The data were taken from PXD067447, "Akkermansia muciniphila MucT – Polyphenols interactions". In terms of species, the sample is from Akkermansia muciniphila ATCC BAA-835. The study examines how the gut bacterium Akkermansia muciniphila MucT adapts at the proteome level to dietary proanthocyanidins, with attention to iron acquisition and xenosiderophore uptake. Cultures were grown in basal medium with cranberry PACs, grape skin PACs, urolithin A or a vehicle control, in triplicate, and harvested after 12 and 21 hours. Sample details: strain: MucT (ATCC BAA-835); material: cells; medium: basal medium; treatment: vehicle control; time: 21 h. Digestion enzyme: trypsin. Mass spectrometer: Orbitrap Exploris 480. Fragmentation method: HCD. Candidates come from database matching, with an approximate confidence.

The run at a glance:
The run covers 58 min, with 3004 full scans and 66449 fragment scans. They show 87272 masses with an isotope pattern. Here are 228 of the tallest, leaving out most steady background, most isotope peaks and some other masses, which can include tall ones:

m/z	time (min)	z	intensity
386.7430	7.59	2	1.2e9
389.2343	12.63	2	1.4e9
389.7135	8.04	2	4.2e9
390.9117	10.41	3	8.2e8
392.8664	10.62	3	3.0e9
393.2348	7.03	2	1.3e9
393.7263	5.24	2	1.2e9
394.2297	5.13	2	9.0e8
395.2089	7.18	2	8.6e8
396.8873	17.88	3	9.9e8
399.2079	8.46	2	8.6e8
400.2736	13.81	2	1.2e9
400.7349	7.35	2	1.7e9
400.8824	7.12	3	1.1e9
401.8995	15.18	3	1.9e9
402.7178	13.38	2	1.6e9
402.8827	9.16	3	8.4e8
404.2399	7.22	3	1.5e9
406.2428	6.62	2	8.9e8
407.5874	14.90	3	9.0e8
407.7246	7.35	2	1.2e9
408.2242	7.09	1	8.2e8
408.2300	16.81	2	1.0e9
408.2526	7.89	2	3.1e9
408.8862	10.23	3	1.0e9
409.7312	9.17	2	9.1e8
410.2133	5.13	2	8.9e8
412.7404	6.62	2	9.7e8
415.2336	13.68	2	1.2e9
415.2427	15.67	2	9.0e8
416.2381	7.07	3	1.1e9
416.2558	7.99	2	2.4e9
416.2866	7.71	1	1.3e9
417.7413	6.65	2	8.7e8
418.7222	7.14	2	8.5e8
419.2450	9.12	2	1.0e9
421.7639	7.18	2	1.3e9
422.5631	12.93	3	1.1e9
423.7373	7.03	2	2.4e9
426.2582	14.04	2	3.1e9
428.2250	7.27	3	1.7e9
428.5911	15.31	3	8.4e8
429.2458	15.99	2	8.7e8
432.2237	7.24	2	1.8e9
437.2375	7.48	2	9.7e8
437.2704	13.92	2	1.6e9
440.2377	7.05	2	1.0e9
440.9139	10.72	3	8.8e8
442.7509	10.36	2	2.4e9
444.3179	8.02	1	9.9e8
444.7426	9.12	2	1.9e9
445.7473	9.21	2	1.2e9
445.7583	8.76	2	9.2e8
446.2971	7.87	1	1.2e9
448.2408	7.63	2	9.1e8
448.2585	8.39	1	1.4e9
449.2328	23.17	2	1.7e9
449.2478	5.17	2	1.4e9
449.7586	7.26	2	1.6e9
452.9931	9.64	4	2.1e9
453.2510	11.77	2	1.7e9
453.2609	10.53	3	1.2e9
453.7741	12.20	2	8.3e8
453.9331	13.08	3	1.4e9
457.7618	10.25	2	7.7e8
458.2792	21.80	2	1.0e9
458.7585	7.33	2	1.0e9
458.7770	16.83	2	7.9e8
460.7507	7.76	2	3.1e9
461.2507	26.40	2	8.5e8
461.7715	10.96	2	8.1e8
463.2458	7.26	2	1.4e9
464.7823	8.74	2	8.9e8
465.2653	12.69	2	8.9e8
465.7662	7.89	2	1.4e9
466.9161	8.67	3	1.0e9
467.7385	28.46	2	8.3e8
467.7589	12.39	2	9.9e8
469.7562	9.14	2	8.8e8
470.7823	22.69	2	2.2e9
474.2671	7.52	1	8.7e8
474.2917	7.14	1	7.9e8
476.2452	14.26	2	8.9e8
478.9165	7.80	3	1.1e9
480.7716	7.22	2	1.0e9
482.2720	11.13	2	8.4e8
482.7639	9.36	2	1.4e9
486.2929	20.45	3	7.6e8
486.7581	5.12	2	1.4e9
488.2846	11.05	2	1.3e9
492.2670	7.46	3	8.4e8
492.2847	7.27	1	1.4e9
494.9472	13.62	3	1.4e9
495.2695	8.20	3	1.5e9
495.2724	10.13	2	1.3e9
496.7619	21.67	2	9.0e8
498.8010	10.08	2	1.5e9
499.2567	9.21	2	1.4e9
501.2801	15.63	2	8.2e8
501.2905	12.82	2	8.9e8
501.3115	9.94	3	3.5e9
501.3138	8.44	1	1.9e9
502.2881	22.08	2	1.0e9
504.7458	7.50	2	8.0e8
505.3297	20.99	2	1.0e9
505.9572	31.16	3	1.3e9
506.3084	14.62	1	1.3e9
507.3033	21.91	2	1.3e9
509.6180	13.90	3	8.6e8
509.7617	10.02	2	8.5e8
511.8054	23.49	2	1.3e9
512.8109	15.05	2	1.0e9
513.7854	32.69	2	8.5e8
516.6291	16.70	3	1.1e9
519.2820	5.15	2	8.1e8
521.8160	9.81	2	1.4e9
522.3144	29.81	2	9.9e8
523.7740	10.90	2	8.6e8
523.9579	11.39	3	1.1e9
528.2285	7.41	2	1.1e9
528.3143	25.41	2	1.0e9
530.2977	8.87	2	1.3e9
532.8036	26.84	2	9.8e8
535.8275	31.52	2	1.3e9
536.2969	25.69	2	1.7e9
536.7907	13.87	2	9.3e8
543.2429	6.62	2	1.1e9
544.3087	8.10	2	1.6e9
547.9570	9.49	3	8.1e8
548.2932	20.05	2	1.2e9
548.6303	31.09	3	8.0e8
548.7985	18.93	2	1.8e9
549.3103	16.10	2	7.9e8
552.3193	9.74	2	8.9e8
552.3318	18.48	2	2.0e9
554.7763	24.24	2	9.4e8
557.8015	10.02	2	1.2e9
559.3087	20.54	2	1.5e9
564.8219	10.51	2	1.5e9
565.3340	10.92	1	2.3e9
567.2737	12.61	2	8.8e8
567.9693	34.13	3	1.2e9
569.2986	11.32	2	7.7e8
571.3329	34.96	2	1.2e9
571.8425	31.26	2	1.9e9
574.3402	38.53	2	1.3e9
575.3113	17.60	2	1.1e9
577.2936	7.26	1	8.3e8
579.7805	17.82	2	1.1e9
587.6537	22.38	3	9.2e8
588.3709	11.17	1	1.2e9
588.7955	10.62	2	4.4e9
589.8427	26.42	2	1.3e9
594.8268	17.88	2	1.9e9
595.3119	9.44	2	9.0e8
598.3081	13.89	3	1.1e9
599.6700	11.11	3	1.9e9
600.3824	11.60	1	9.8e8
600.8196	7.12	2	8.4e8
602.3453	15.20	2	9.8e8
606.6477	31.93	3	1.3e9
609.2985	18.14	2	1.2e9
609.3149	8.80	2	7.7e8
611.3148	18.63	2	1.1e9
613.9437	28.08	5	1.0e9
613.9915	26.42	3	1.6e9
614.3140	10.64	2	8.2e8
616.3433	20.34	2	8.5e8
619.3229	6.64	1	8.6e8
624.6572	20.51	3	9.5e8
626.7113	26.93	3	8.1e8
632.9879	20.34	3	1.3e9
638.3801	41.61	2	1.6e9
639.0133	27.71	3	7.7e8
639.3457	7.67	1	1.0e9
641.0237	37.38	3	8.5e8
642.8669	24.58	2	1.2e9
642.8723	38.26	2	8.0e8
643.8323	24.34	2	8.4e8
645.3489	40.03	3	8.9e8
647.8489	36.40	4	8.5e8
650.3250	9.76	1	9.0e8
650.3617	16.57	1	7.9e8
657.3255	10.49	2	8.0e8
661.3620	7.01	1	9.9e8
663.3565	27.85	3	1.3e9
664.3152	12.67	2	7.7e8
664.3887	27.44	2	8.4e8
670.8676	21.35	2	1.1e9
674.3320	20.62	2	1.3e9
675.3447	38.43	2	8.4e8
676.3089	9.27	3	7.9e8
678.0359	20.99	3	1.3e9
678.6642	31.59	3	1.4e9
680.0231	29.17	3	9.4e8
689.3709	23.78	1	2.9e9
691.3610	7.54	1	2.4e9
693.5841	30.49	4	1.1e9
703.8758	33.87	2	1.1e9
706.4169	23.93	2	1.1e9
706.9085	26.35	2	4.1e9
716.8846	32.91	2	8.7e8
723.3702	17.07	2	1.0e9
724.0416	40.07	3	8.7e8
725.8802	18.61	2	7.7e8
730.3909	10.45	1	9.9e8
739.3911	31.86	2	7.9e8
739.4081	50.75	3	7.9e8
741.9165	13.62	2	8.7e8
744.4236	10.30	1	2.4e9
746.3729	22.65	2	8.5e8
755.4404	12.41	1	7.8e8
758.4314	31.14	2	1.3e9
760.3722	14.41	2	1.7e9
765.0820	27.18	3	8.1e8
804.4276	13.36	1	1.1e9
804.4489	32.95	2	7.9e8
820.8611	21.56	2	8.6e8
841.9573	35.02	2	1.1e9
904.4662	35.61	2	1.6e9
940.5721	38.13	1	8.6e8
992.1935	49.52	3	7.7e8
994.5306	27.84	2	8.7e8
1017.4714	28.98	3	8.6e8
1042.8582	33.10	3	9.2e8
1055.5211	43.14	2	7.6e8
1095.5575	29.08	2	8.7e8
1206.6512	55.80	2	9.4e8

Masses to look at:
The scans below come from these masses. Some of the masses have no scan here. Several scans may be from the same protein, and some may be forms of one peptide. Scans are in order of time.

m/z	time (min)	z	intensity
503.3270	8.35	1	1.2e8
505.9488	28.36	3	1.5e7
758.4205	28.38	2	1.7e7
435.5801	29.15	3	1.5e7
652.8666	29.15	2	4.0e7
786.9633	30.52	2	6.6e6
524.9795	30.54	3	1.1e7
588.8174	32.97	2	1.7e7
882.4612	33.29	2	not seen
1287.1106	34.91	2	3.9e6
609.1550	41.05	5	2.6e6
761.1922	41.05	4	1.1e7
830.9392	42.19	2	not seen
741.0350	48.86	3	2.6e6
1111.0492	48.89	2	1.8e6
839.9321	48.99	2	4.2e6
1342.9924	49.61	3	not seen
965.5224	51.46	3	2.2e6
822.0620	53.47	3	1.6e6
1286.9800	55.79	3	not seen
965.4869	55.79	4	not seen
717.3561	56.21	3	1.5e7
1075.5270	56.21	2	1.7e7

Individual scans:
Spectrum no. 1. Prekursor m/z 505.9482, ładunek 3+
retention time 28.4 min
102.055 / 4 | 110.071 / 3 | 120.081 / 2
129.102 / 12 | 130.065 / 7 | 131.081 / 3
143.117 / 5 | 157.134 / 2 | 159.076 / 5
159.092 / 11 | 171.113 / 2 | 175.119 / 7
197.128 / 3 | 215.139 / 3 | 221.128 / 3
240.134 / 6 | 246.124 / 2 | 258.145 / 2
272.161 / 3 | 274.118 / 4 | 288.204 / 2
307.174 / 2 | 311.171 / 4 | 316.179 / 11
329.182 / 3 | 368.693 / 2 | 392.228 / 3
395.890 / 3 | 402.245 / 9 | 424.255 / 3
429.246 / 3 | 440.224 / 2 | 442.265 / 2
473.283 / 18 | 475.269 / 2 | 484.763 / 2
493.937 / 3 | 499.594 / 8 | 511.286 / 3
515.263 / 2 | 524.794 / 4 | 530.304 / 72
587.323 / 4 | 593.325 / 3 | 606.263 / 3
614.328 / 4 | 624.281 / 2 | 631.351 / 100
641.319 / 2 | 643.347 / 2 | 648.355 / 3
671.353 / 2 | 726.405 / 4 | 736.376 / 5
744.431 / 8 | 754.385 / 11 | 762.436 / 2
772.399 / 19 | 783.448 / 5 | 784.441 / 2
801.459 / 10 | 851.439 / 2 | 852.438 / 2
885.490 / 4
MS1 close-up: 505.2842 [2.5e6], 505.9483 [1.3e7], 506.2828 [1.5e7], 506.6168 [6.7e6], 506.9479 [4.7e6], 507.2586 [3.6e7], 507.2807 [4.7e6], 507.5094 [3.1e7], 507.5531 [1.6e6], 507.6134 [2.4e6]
Top hit: EKALSWGITGANLR
Certainty: 0.99
Could also be: none
Explained peaks:
175.119,y1
288.204,y2
402.245,y3
473.283,y4
530.304,y5
631.351,y6
316.179,y6²⁺
744.431,y7
801.459,y8
258.145,b2
329.182,b3
442.265,b4
772.399,b7
885.490,b8
614.328,y6-NH3
307.174,y6-H2O²⁺
783.448,y8-H2O
392.228,y8-H2O²⁺
240.134,b2-H2O
311.171,b3-H2O
424.255,b4-H2O
511.286,b5-H2O
754.385,b7-H2O
484.763,b9-H2O²⁺
102.055,a1
131.081,internal-TG-CO
143.117,internal-GI-CO
159.076,internal-TG
171.113,internal-GI
197.128,internal-IT-H2O
215.139,internal-IT
246.124,internal-SW-CO
272.161,internal-ALS
274.118,internal-SW
159.092,immonium W

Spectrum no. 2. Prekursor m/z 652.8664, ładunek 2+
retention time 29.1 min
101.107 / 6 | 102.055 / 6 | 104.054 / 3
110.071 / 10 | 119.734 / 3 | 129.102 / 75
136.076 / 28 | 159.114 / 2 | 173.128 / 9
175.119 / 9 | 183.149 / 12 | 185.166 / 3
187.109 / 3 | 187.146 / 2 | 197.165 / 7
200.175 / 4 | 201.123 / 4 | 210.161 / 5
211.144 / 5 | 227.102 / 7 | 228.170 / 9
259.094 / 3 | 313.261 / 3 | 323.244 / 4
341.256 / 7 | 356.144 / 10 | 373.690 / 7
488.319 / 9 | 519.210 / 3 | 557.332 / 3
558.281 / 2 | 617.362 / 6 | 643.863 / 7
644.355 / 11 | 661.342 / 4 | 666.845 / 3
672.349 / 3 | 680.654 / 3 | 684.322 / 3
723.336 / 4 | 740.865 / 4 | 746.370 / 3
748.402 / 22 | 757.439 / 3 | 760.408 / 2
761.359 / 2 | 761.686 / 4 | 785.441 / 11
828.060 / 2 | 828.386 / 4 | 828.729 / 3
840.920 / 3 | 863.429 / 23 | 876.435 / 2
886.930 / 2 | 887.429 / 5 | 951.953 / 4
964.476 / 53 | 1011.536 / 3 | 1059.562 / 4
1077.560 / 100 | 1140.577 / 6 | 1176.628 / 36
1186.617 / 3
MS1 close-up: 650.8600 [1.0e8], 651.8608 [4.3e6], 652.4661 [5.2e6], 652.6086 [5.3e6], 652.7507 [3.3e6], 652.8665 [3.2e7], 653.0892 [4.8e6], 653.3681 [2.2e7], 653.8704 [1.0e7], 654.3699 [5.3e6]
Top hit: KVLTDMESLIR
Certainty: 0.99
Could also be: none
Explained peaks:
175.119,y1
488.319,y4
617.362,y5
748.402,y6
863.429,y7
964.476,y8
1077.560,y9
1176.628,y10
228.170,b2
341.256,b3
557.332,b5
210.161,b2-H2O
211.144,b2-NH3
323.244,b3-H2O
101.107,a1
200.175,a2
313.261,a3
643.863,precursor-H2O²⁺
644.355,precursor-NH3²⁺
173.128,internal-SL-CO
201.123,internal-SL
102.055,immonium E
104.054,immonium M

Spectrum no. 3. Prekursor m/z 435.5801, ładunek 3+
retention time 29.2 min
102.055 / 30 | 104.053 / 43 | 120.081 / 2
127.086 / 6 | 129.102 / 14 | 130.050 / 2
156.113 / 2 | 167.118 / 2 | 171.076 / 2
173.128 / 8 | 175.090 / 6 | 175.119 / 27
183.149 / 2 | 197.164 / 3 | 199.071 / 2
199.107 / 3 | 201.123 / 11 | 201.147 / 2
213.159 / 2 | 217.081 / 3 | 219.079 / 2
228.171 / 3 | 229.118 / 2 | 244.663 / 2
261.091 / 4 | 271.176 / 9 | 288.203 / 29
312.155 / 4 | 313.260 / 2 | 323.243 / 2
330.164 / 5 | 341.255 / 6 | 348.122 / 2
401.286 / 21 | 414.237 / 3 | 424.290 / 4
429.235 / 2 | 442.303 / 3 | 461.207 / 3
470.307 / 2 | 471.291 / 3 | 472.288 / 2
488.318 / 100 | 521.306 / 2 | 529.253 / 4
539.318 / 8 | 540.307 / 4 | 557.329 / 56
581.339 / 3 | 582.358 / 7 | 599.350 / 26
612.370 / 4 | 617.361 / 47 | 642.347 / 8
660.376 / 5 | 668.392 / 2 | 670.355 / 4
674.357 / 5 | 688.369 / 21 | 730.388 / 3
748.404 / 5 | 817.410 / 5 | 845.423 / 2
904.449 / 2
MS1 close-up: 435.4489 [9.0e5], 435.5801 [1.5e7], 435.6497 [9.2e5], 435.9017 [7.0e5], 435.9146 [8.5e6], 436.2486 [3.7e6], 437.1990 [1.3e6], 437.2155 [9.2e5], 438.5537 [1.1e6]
Same neutral mass as scan 2, at another charge and at about the same time. The peaks in common include that scan's b2, b3, b5, y1, y4, y5 and y6.
Top hit: KVLTDMESLIR
Certainty: 0.99
Could also be: none
Explained peaks:
175.119,y1
288.203,y2
401.286,y3
201.147,y3²⁺
488.318,y4
244.663,y4²⁺
617.361,y5
748.404,y6
228.171,b2
341.255,b3
442.303,b4
557.329,b5
688.369,b6
817.410,b7
904.449,b8
271.176,y2-NH3
470.307,y4-H2O
471.291,y4-NH3
599.350,y5-H2O
730.388,y6-H2O
845.423,y7-H2O
323.243,b3-H2O
424.290,b4-H2O
539.318,b5-H2O
540.307,b5-NH3
670.355,b6-H2O
313.260,a3
660.376,a6
173.128,internal-SL-CO
199.071,internal-TD-H2O
201.123,internal-SL
213.159,internal-VL
217.081,internal-TD
261.091,internal-ME
312.155,internal-LTD-H2O
330.164,internal-LTD
348.122,internal-TDM
429.235,internal-VLTD
461.207,internal-LTDM
102.055,immonium E
104.053,immonium M

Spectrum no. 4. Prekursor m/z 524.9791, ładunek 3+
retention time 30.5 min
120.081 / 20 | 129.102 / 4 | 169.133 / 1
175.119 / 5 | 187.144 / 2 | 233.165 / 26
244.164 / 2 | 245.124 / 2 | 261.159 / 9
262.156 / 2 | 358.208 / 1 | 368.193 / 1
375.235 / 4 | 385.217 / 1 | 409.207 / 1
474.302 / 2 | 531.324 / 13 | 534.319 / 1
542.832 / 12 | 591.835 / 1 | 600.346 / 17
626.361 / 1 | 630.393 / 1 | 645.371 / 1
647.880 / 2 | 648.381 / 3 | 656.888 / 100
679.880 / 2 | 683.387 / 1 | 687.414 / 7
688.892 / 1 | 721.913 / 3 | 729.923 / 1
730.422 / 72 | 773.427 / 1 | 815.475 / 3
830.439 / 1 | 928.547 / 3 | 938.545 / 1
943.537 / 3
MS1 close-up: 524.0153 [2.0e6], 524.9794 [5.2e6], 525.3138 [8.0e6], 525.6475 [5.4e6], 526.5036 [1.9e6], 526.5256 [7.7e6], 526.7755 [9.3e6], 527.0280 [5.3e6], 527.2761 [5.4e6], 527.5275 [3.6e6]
Top hit: IFIDRLQGVGVISR
Certainty: 0.99
Could also be: none
Explained peaks:
175.119,y1
375.235,y3
474.302,y4
531.324,y5
630.393,y6
687.414,y7
815.475,y8
542.832,y10²⁺
600.346,y11²⁺
656.888,y12²⁺
730.422,y13²⁺
261.159,b2
645.371,b5
943.537,b8
245.124,y2-NH3
358.208,y3-NH3
534.319,y10-NH3²⁺
591.835,y11-NH3²⁺
721.913,y13-NH3²⁺
647.880,b12-NH3²⁺
233.165,a2
385.217,internal-IDR
120.081,immonium F

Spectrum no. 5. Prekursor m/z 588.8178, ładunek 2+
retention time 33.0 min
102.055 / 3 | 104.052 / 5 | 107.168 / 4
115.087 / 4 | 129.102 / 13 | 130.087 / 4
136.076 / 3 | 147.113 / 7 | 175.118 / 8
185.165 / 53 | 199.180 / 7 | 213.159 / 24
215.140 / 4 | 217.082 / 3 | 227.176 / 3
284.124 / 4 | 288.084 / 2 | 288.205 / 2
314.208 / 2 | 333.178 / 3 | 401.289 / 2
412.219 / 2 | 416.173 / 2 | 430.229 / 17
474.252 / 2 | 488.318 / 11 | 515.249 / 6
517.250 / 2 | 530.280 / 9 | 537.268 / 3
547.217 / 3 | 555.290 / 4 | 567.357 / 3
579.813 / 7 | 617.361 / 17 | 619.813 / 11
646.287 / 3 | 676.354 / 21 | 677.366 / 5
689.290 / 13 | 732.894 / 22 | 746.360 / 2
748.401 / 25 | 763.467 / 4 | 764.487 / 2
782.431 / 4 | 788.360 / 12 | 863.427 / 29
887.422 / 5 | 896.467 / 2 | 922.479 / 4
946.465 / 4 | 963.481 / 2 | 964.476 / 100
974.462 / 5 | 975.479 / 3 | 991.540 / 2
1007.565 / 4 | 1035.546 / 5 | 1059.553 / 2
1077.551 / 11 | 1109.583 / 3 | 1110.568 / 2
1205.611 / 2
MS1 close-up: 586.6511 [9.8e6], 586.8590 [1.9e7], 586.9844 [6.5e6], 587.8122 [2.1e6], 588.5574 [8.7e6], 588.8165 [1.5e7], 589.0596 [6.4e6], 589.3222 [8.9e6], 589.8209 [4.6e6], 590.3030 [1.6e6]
Relative to scan 2, this peptide measures about 128.10 Da lighter. Shared peaks include that scan's y1, y4, y5, y6, y7, y8 and y9. Shifted by that mass: that scan's b3 to 213.159 (b2 here).
Top hit: VLTDMESLIR
Certainty: 0.99
Could also be: none
Explained peaks:
175.118,y1
288.205,y2
401.289,y3
488.318,y4
617.361,y5
748.401,y6
863.427,y7
964.476,y8
1077.551,y9
213.159,b2
314.208,b3
946.465,y8-H2O
1059.553,y9-H2O
530.280,y9-H2O²⁺
185.165,a2
579.813,precursor-H2O²⁺
199.180,internal-LI-CO
215.140,internal-LT
217.082,internal-TD
227.176,internal-LI
102.055,immonium E
104.052,immonium M

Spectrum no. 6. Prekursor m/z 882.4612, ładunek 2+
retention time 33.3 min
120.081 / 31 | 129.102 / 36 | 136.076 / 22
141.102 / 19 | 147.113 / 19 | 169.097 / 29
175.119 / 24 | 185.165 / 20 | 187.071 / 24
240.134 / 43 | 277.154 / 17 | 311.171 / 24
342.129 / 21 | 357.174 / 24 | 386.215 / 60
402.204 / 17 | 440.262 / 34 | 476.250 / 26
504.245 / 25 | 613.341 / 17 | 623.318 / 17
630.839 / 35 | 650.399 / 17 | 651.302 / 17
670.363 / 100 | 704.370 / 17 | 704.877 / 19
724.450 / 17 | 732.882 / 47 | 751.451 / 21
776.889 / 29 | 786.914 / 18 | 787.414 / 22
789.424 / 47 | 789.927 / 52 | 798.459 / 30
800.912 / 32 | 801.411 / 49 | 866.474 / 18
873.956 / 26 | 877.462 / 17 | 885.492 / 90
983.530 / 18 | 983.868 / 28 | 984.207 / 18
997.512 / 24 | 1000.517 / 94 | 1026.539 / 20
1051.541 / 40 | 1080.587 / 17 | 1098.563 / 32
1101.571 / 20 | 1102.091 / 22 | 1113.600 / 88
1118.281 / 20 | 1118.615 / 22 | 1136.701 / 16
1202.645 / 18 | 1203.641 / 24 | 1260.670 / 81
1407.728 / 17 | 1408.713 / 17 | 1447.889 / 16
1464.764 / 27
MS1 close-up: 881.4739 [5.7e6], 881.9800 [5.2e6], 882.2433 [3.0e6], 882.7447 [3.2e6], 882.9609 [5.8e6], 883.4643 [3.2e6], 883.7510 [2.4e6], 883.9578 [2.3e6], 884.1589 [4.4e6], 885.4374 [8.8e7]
Top hit: GELGFFLDSKGGGLPNR
Certainty: 0.99
Could also be: none
Explained peaks:
175.119,y1
386.215,y3
613.341,y6
670.363,y7
798.459,y8
885.492,y9
1000.517,y10
1113.600,y11
1260.670,y12
630.839,y12²⁺
1407.728,y13
704.370,y13²⁺
1464.764,y14
732.882,y14²⁺
789.424,y15²⁺
187.071,b2
357.174,b4
504.245,b5
476.250,a5
120.081,immonium F
704.877,y13²⁺ isotope
789.927,y15²⁺ isotope

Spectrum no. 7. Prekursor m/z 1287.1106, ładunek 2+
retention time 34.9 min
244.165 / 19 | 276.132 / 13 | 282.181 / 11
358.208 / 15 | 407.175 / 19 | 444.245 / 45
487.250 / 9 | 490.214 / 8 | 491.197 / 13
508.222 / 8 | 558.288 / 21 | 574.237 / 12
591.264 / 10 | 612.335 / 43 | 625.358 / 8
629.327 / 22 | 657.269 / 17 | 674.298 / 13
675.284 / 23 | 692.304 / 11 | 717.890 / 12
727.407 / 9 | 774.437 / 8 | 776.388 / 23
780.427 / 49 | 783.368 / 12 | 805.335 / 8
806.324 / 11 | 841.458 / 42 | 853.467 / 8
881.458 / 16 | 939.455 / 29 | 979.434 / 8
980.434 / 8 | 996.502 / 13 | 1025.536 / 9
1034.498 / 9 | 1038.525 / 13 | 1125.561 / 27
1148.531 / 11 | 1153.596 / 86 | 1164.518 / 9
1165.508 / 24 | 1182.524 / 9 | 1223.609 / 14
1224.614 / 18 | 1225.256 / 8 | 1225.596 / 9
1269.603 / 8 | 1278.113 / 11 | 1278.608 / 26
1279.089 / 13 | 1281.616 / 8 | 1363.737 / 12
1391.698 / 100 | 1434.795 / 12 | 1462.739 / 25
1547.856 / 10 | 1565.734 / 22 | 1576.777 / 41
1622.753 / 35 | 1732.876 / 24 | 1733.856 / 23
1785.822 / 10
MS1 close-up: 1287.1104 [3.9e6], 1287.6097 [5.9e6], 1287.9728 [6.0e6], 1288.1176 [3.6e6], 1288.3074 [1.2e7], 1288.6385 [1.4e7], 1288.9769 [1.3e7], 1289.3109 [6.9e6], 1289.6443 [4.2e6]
Top hit: QFMTTTMGVNAPAGQVYFAAENPK
Certainty: 0.99
Could also be: none
Explained peaks:
244.165,y2
358.208,y3
487.250,y4
558.288,y5
629.327,y6
776.388,y7
939.455,y8
1038.525,y9
1223.609,y11
1391.698,y13
1462.739,y14
1576.777,y15
1732.876,y17
276.132,b2
407.175,b3
508.222,b4
1182.524,b11
490.214,b4-H2O
491.197,b4-NH3
591.264,b5-H2O
692.304,b6-H2O
979.434,b9-H2O
1164.518,b11-H2O
1165.508,b11-NH3
1278.113,precursor-H2O²⁺
1278.608,precursor-NH3²⁺
980.434,b9-H2O isotope
Likely interfering peptide: ALRVESANPSQPLALTEVEAYGPEDVEDTPAPAPAEK (3+, m/z 1287.97): y4 444.245, y6 612.335, b7 727.407, y8 780.427, b8 841.458, y10 996.502, b10 1025.536, b11 1153.596, y12 1224.614, b13 1363.737, b15 1547.856, y15 1565.734, y16 1622.753, y17 1785.822

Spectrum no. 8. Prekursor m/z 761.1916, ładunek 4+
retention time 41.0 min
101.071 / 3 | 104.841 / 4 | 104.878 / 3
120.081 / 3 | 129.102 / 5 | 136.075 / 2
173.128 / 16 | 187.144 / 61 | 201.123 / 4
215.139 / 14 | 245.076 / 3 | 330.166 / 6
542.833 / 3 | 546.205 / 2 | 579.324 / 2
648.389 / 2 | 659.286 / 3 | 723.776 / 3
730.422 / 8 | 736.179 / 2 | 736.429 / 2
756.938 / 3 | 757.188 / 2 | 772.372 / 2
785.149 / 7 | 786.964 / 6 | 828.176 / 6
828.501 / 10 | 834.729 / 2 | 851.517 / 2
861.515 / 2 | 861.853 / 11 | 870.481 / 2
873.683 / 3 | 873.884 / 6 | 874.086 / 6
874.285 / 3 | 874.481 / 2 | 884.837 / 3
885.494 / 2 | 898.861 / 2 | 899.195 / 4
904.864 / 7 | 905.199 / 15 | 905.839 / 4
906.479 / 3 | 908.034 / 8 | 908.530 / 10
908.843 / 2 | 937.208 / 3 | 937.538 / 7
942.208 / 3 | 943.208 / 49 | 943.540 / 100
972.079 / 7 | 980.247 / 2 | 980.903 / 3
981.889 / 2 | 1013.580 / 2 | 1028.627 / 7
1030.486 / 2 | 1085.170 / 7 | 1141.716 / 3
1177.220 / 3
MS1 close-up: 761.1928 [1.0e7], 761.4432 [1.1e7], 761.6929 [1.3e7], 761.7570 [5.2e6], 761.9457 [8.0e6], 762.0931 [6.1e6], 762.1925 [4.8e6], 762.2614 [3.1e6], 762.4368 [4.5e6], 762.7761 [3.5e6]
Top hit: TLDETEALLLKNKIFIDRLQGVGVISR
Certainty: 0.99
Could also be: none
Explained peaks:
542.833,y10²⁺
730.422,y13²⁺
786.964,y14²⁺
908.034,y16²⁺
972.079,y17²⁺
648.389,y17³⁺
1028.627,y18²⁺
1085.170,y19²⁺
723.776,y19³⁺
1141.716,y20²⁺
1177.220,y21²⁺
785.149,y21³⁺
828.176,y22³⁺
861.853,y23³⁺
904.864,y24³⁺
943.208,y25³⁺
980.903,y26³⁺
215.139,b2
330.166,b3
187.144,a2
756.938,precursor-NH3⁴⁺
173.128,internal-IS-CO
201.123,internal-IS
245.076,internal-DE
101.071,immonium Q
120.081,immonium F
757.188,precursor-NH3⁴⁺ isotope
905.199,y24³⁺ isotope
908.530,y16²⁺ isotope
943.540,y25³⁺ isotope

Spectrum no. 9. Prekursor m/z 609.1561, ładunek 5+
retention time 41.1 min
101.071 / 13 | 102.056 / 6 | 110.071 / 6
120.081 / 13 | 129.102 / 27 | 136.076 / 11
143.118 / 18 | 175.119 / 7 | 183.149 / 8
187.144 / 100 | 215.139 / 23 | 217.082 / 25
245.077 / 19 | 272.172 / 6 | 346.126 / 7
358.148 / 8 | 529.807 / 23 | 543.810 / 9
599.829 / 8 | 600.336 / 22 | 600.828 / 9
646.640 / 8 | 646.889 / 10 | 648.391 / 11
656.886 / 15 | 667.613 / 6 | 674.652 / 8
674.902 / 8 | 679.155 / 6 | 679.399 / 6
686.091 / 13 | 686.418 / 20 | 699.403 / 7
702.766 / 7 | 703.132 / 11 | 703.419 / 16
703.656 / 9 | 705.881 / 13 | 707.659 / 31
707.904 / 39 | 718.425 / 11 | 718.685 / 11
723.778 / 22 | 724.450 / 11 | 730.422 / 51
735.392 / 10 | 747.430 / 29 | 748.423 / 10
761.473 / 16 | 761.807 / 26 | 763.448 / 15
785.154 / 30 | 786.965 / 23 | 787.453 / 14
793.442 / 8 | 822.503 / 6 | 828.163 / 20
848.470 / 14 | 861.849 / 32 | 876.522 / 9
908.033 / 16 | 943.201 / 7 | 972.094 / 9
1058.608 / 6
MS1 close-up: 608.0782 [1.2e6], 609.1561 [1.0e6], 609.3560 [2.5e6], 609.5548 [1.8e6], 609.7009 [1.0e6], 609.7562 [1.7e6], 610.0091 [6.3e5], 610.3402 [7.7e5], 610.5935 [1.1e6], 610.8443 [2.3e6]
Same neutral mass as scan 8, in a different charge state and at about the same time. Shared peaks include scan 8's y16²⁺, y17²⁺, y17³⁺, y19³⁺, y21³⁺, y22³⁺, y23³⁺ and y25³⁺.
Top hit: TLDETEALLLKNKIFIDRLQGVGVISR
Certainty: 0.99
Could also be: none
Explained peaks:
175.119,y1
656.886,y12²⁺
730.422,y13²⁺
786.965,y14²⁺
908.033,y16²⁺
972.094,y17²⁺
648.391,y17³⁺
686.091,y18³⁺
723.778,y19³⁺
761.473,y20³⁺
785.154,y21³⁺
828.163,y22³⁺
861.849,y23³⁺
943.201,y25³⁺
215.139,b2
187.144,a2
217.082,internal-DE-CO
245.077,internal-DE
346.126,internal-DET
101.071,immonium Q
102.056,immonium E
120.081,immonium F
761.807,y20³⁺ isotope

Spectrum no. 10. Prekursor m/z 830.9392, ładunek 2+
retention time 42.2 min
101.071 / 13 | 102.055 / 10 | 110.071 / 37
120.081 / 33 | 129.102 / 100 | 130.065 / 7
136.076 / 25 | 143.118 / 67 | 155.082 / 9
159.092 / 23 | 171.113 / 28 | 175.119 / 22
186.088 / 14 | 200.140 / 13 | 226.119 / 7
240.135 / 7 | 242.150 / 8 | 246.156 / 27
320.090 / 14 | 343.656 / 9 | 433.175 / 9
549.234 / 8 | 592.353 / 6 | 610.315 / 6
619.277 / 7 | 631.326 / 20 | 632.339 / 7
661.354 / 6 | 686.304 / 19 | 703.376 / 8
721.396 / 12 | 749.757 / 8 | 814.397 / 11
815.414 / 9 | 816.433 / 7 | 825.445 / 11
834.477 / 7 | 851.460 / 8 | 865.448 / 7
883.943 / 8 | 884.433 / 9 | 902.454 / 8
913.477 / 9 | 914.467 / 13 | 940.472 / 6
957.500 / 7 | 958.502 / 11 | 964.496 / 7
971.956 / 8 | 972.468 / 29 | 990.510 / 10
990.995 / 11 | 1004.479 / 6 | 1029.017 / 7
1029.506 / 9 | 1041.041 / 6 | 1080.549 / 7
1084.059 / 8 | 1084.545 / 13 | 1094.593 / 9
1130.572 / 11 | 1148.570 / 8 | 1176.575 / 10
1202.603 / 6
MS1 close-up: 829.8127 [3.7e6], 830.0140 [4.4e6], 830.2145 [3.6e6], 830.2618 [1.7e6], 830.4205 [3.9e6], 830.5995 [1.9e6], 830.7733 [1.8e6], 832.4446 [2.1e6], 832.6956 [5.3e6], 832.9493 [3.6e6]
Top hit: not identified

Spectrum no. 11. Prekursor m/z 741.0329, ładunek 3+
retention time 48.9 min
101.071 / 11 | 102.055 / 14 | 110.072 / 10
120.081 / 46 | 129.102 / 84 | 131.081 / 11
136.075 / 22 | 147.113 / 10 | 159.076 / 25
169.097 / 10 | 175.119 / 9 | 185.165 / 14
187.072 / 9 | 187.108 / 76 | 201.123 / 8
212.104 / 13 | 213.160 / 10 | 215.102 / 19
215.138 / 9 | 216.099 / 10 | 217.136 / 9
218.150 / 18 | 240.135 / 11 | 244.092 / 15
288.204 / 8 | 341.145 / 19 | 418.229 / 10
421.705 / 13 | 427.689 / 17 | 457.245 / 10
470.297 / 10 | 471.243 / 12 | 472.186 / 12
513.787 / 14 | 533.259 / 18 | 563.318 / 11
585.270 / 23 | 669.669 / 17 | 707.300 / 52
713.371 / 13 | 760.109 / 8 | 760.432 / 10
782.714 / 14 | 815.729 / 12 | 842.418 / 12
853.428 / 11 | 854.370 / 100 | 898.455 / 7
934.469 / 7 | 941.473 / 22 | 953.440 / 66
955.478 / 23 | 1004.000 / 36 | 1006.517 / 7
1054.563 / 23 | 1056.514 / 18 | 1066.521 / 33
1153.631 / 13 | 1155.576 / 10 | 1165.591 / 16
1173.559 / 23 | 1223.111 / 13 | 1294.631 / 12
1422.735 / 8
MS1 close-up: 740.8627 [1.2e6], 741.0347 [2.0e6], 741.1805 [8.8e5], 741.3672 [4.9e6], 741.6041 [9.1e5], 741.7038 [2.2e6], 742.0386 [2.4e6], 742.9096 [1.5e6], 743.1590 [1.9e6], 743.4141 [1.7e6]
Top hit: DVPNEMLKEVLVFC[Propionamide]DEAAK
Certainty: 0.90
Could also be: none
Explained peaks:
147.113,y1
218.150,y2
418.229,y4
533.259,y5
707.300,y6
854.370,y7
427.689,y7²⁺
953.440,y8
1066.521,y9
1165.591,y10
1294.631,y11
1422.735,y12
898.455,y15²⁺
955.478,y16²⁺
1004.000,y17²⁺
669.669,y17³⁺
215.102,b2
1056.514,b9
1155.576,b10
129.102,y1-H2O
201.123,y2-NH3
187.108,a2
185.165,internal-VL-CO
212.104,internal-PN
213.160,internal-VL
216.099,internal-NE-CO
244.092,internal-NE
341.145,internal-PNE
470.297,internal-LKEV
472.186,internal-PNEM
585.270,internal-PNEML
102.055,immonium E
120.081,immonium F

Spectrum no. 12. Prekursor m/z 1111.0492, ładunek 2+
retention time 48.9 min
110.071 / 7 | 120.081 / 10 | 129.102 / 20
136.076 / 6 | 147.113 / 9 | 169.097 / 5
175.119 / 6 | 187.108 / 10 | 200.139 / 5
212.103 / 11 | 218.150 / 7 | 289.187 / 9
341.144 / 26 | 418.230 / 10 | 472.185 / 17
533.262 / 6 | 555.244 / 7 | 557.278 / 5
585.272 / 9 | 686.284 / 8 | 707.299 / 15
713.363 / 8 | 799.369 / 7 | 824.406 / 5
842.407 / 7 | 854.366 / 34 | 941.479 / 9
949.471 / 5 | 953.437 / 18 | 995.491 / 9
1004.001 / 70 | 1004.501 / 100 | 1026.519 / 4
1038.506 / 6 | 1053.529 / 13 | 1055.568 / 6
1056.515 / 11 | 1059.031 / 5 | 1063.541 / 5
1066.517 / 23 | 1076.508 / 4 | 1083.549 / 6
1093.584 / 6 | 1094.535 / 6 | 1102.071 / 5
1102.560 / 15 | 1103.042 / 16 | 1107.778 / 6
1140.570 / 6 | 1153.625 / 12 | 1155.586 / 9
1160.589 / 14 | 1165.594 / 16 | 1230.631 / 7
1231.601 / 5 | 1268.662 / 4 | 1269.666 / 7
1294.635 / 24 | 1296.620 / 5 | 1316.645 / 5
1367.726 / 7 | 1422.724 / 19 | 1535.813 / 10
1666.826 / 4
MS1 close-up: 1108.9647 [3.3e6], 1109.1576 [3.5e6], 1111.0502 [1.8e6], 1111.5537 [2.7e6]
The same neutral mass as scan 11, at another charge and at about the same time. The peaks in common include that scan's y6, y7, y8, y9, y10, y11, y12 and y17²⁺.
Top hit: DVPNEMLKEVLVFC[Propionamide]DEAAK
Certainty: 0.90
Could also be: none
Explained peaks:
147.113,y1
218.150,y2
289.187,y3
418.230,y4
533.262,y5
707.299,y6
854.366,y7
953.437,y8
1066.517,y9
1165.594,y10
1294.635,y11
1422.724,y12
1535.813,y13
1666.826,y14
1004.001,y17²⁺
1053.529,y18²⁺
555.244,b5
686.284,b6
799.369,b7
1056.515,b9
1155.586,b10
1268.662,b11
1367.726,b12
129.102,y1-H2O
200.139,y2-H2O
995.491,y17-NH3²⁺
1038.506,b9-H2O
187.108,a2
212.103,internal-PN
341.144,internal-PNE
472.185,internal-PNEM
585.272,internal-PNEML
713.363,internal-PNEMLK
120.081,immonium F
1004.501,y17²⁺ isotope

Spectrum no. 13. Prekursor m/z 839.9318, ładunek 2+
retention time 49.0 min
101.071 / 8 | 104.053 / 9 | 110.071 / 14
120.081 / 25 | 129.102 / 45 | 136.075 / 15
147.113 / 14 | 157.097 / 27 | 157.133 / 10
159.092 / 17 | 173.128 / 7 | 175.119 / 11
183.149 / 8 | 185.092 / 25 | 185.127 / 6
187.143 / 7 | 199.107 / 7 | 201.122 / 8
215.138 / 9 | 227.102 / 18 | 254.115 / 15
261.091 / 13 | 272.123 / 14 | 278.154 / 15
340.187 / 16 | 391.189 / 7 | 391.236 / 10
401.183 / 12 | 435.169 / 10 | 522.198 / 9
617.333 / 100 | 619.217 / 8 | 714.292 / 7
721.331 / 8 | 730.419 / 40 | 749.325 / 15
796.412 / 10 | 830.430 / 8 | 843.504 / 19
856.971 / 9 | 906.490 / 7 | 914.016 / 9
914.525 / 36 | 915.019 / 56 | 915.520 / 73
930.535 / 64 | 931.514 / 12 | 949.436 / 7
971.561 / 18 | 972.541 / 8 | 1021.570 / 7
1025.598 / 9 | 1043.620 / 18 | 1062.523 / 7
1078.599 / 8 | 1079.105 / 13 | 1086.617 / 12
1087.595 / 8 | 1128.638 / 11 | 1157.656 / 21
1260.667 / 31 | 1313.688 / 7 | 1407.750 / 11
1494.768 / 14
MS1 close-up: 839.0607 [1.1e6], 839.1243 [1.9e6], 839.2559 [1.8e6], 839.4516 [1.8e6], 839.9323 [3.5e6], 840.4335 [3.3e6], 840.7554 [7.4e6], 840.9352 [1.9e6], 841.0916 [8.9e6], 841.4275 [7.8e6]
Top hit: SPSFCNLSILPELMK
Certainty: 0.99
Could also be: none
Explained peaks:
147.113,y1
278.154,y2
391.236,y3
617.333,y5
730.419,y6
843.504,y7
930.535,y8
1043.620,y9
1157.656,y10
1260.667,y11
1407.750,y12
1494.768,y13
796.412,y14²⁺
185.092,b2
272.123,b3
522.198,b5
749.325,b7
949.436,b9
1062.523,b10
129.102,y1-H2O
1025.598,y9-H2O
254.115,b3-H2O
401.183,b4-H2O
619.217,b6-NH3
157.097,a2
721.331,a7
173.128,internal-LS-CO
199.107,internal-PE-CO
201.122,internal-LS
227.102,internal-PE
340.187,internal-LPE
435.169,internal-PSFC
104.053,immonium M
120.081,immonium F

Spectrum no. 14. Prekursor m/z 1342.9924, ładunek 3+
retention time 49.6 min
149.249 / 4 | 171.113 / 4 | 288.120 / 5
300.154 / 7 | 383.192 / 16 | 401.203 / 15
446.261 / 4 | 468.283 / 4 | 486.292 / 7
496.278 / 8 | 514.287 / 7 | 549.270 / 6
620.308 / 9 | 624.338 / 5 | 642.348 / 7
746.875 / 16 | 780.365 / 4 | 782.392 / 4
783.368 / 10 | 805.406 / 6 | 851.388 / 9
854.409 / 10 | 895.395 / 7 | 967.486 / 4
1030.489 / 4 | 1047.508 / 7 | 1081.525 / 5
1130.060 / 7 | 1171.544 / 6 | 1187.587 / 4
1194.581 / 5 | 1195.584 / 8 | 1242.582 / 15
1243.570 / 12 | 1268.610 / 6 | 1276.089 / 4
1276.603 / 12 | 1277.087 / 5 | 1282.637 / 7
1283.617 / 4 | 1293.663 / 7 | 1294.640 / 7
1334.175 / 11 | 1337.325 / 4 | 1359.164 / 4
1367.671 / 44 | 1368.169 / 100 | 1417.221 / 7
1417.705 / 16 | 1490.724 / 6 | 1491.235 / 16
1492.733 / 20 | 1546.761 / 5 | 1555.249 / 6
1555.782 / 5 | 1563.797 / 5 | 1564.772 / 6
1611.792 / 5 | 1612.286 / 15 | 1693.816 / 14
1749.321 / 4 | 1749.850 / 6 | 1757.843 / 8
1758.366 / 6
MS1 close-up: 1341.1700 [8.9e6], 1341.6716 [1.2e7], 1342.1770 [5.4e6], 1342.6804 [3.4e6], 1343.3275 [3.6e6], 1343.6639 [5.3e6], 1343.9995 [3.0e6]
Top hit: IGETIQYNQFVPYTDRFDYLAPLSNNIAYACAVEK
Certainty: 0.99
Could also be: none
Explained peaks:
446.261,y4
549.270,y5
620.308,y6
783.368,y7
854.409,y8
967.486,y9
1081.525,y10
1195.584,y11
1492.733,y14
746.875,y14²⁺
1563.797,y15
782.392,y15²⁺
1367.671,y24²⁺
1417.221,y25²⁺
1490.724,y26²⁺
1611.792,y28²⁺
171.113,b2
300.154,b3
401.203,b4
514.287,b5
642.348,b6
805.406,b7
1047.508,b9
1194.581,b10
1293.663,b11
1546.761,y15-NH3
1359.164,y24-NH3²⁺
383.192,b4-H2O
496.278,b5-H2O
624.338,b6-H2O
1030.489,b9-NH3
1276.603,b11-NH3
486.292,a5
1337.325,precursor-NH3³⁺
288.120,internal-GET
780.365,internal-PYTDRF
1368.169,y24²⁺ isotope
1491.235,y26²⁺ isotope
1612.286,y28²⁺ isotope

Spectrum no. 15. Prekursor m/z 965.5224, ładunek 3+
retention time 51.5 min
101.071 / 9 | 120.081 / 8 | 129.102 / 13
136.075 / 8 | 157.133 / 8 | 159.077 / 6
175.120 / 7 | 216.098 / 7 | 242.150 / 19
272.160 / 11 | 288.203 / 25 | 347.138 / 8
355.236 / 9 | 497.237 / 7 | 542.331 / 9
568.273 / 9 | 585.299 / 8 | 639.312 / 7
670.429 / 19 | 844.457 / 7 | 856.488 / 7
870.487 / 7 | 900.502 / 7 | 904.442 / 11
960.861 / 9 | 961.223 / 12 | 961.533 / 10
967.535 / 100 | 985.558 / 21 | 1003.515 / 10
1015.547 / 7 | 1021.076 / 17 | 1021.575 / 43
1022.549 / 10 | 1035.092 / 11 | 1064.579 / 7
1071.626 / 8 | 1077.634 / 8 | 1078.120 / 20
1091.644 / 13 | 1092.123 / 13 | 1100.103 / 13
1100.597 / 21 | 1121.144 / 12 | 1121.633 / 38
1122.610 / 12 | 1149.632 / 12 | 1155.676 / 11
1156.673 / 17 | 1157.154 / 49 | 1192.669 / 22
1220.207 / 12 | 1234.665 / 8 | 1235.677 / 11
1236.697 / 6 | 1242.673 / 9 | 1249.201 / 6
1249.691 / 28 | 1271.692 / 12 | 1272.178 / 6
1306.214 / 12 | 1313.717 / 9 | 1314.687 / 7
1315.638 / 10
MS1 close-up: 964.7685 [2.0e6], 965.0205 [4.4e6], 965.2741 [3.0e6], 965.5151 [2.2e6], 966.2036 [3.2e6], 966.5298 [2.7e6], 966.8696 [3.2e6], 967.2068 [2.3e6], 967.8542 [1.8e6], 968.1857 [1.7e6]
Top hit: unassigned

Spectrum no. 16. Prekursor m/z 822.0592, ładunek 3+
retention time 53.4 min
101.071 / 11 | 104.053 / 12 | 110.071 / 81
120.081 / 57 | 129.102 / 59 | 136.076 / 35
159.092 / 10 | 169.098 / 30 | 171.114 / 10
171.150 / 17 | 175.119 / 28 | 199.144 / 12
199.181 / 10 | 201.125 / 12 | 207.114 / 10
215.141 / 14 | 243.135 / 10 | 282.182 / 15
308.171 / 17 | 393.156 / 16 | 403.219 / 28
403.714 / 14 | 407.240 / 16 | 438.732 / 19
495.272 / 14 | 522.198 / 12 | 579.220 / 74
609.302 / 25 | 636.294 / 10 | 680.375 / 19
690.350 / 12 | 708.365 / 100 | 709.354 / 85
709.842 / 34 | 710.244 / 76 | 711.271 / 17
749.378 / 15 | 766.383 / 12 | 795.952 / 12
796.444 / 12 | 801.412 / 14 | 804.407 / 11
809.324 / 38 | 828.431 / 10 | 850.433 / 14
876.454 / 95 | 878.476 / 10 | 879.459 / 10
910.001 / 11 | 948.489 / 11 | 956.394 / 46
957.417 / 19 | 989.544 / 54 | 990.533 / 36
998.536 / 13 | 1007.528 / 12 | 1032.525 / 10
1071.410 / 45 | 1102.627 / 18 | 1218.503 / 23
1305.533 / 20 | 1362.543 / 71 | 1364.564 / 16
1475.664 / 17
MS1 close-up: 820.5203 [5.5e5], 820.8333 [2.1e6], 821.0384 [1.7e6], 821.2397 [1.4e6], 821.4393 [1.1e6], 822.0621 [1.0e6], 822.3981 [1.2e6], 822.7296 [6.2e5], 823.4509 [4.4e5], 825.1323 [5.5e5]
Top hit: GHLVSDVPAILGSFDFVMGECDR
Certainty: 0.99
Could also be: none
Explained peaks:
175.119,y1
393.156,y3
522.198,y4
579.220,y5
809.324,y7
956.394,y8
1071.410,y9
1218.503,y10
1305.533,y11
1362.543,y12
308.171,b3
407.240,b4
609.302,b6
708.365,b7
403.219,b8²⁺
876.454,b9
438.732,b9²⁺
989.544,b10
495.272,b10²⁺
1102.627,b11
828.431,b16²⁺
690.350,b7-H2O
680.375,a7
169.098,internal-PA
171.114,internal-LG
282.182,internal-PAI
104.053,immonium M
110.071,immonium H
120.081,immonium F

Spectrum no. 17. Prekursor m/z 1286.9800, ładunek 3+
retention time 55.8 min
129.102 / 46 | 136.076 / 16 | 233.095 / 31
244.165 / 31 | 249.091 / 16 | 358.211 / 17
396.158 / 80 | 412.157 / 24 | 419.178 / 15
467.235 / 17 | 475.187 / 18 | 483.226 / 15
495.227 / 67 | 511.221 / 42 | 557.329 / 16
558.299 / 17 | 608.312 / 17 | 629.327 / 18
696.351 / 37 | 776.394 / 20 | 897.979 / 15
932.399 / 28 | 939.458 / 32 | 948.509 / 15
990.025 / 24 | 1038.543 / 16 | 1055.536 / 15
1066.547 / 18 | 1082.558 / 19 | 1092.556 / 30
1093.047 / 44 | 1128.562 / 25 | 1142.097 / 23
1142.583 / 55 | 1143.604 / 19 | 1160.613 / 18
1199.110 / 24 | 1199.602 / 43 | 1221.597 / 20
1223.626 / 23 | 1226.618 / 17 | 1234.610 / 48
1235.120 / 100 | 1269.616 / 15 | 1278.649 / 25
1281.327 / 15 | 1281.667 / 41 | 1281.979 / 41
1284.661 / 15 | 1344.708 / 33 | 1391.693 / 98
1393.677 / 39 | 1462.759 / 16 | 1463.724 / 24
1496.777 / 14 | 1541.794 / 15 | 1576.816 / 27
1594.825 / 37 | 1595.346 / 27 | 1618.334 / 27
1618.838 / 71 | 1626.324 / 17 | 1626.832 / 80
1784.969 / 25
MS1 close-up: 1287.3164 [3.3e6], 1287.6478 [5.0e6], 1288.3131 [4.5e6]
Relative to scan 7, this peptide measures about 1285.71 Da heavier. Shared peaks include that scan's y5, y6, y7, y8, y9, y11, y13 and y14.
Top hit: KVLTDMESLIRQFMTTTMGVNAPAGQVYFAAENPK
Certainty: 0.90
Could also be: none
Explained peaks:
244.165,y2
358.211,y3
558.299,y5
629.327,y6
776.394,y7
939.458,y8
1038.543,y9
1223.626,y11
1391.693,y13
696.351,y13²⁺
1462.759,y14
557.329,b5
1092.556,b19²⁺
1142.097,b20²⁺
1199.110,b21²⁺
1234.610,b22²⁺
129.102,y1-H2O
1055.536,b18-NH3²⁺
1281.327,precursor-NH3³⁺
136.076,immonium Y
1199.602,b21²⁺ isotope
1235.120,b22²⁺ isotope
1281.667,precursor-NH3³⁺ isotope

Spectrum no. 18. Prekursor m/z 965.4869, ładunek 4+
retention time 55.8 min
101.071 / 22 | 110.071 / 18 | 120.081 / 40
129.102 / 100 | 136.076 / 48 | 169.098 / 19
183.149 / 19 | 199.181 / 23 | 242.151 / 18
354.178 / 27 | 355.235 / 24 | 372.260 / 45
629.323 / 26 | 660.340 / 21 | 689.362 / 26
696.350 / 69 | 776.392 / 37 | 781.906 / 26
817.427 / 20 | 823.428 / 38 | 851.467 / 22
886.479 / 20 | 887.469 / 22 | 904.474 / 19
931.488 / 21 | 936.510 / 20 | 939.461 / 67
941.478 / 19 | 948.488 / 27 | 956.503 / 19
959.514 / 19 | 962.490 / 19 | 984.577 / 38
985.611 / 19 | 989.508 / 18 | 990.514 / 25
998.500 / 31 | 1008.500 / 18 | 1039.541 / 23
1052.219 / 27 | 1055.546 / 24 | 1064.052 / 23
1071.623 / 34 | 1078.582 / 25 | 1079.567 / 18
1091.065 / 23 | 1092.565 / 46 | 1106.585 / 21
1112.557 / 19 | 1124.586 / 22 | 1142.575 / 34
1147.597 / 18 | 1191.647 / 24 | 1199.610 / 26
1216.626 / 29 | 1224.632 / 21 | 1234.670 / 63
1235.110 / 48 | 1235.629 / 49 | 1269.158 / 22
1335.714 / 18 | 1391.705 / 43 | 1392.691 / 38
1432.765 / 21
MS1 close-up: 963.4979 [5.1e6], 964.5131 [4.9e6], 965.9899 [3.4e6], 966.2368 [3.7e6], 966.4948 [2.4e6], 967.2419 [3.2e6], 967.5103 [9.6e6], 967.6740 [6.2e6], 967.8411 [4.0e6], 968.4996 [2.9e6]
Same neutral mass as scan 17, in a different charge state and at about the same time. Shared peaks include that scan's b19²⁺, y6, y7, y8, y13 and y13²⁺.
Top hit: KVLTDMESLIRQFMTTTMGVNAPAGQVYFAAENPK
Certainty: 0.60
Could also be: anything else (0.40)
Explained peaks:
629.323,y6
776.392,y7
939.461,y8
1391.705,y13
696.350,y13²⁺
817.427,b7
998.500,b17²⁺
1064.052,b18²⁺
1092.565,b19²⁺
823.428,b22³⁺
129.102,y1-H2O
989.508,b17-H2O²⁺
1055.546,b18-NH3²⁺
354.178,internal-NAPA
101.071,immonium Q
120.081,immonium F
136.076,immonium Y

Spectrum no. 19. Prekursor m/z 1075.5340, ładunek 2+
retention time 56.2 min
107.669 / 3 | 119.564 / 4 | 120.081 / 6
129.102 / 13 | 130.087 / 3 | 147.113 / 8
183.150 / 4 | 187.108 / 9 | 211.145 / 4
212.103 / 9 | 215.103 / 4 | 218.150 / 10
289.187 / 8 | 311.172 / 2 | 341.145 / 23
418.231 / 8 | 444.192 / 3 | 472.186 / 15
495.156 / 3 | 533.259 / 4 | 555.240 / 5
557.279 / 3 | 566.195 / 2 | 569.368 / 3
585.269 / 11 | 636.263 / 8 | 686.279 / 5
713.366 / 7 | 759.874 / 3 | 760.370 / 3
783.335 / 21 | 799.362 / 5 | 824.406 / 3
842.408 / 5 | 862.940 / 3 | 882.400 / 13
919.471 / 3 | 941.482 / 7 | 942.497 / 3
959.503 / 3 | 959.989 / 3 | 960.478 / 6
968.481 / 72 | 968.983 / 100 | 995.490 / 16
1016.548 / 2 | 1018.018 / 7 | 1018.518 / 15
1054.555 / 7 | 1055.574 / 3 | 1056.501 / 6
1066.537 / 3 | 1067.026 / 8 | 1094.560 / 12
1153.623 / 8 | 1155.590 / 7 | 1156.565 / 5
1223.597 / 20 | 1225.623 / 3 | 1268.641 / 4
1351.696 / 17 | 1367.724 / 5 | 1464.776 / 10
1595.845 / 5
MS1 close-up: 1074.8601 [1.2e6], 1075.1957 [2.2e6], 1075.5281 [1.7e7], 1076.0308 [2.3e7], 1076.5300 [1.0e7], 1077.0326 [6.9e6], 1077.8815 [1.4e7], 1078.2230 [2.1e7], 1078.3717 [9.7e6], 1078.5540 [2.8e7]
Relative to scan 11, the neutral mass is about 71.02 Da lighter. The peaks in common include that scan's b2, b9, b10, y1, y2, y4 and y5. Shifted by that mass: scan 11's y6 to 636.263, y7 to 783.335, y8 to 882.400, y9 to 995.490, y10 to 1094.560.
Top hit: DVPNEMLKEVLVFCDEAAK
Certainty: 0.99
Could also be: none
Explained peaks:
147.113,y1
218.150,y2
289.187,y3
418.231,y4
533.259,y5
636.263,y6
783.335,y7
882.400,y8
995.490,y9
1094.560,y10
1223.597,y11
1351.696,y12
1464.776,y13
862.940,y15²⁺
968.481,y17²⁺
1018.018,y18²⁺
215.103,b2
555.240,b5
686.279,b6
799.362,b7
1056.501,b9
1155.590,b10
1268.641,b11
1367.724,b12
129.102,y1-H2O
130.087,y1-NH3
187.108,a2
1066.537,precursor-H2O²⁺
1067.026,precursor-NH3²⁺
212.103,internal-PN
311.172,internal-VPN
341.145,internal-PNE
472.186,internal-PNEM
495.156,internal-FCDE
585.269,internal-PNEML
713.366,internal-PNEMLK
120.081,immonium F
968.983,y17²⁺ isotope
1018.518,y18²⁺ isotope

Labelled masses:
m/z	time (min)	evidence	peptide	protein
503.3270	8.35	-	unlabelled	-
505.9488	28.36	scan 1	EKALSWGITGANLR	nuoD
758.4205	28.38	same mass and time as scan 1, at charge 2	EKALSWGITGANLR	nuoD
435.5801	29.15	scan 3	KVLTDMESLIR	nuoD
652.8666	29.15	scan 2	KVLTDMESLIR	nuoD
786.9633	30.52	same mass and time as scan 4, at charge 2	IFIDRLQGVGVISR	nuoD
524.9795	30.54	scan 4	IFIDRLQGVGVISR	nuoD
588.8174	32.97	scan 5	VLTDMESLIR	nuoD
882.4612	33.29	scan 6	GELGFFLDSKGGGLPNR	nuoD
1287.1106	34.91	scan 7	QFMTTTMGVNAPAGQVYFAAENPK	nuoD
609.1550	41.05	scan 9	TLDETEALLLKNKIFIDRLQGVGVISR	nuoD
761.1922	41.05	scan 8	TLDETEALLLKNKIFIDRLQGVGVISR	nuoD
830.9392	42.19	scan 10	unlabelled	-
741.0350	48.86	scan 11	DVPNEMLKEVLVFC[Propionamide]DEAAK	nuoD
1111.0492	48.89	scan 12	DVPNEMLKEVLVFC[Propionamide]DEAAK	nuoD
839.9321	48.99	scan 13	SPSFCNLSILPELMK	nuoD
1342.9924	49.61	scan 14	IGETIQYNQFVPYTDRFDYLAPLSNNIAYACAVEK	nuoD
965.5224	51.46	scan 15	unlabelled	-
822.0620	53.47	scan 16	GHLVSDVPAILGSFDFVMGECDR	nuoD
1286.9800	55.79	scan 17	KVLTDMESLIRQFMTTTMGVNAPAGQVYFAAENPK	nuoD
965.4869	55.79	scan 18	KVLTDMESLIRQFMTTTMGVNAPAGQVYFAAENPK (uncertain)	nuoD, if the peptide is right
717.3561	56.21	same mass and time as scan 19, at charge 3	DVPNEMLKEVLVFCDEAAK	nuoD
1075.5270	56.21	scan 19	DVPNEMLKEVLVFCDEAAK	nuoD

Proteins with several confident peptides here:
- Scans 1, 2, 3, 4, 5, 6, 7, 8, 9, 11, 12, 13, 14, 16, 17 and 19: 12 peptides of NADH-quinone oxidoreductase subunit D (nuoD, B2ULZ0). These scans cover residues 74-108, 186-245, 321-372 and 377-414 of its 414 residues. Scan 18 may belong here too.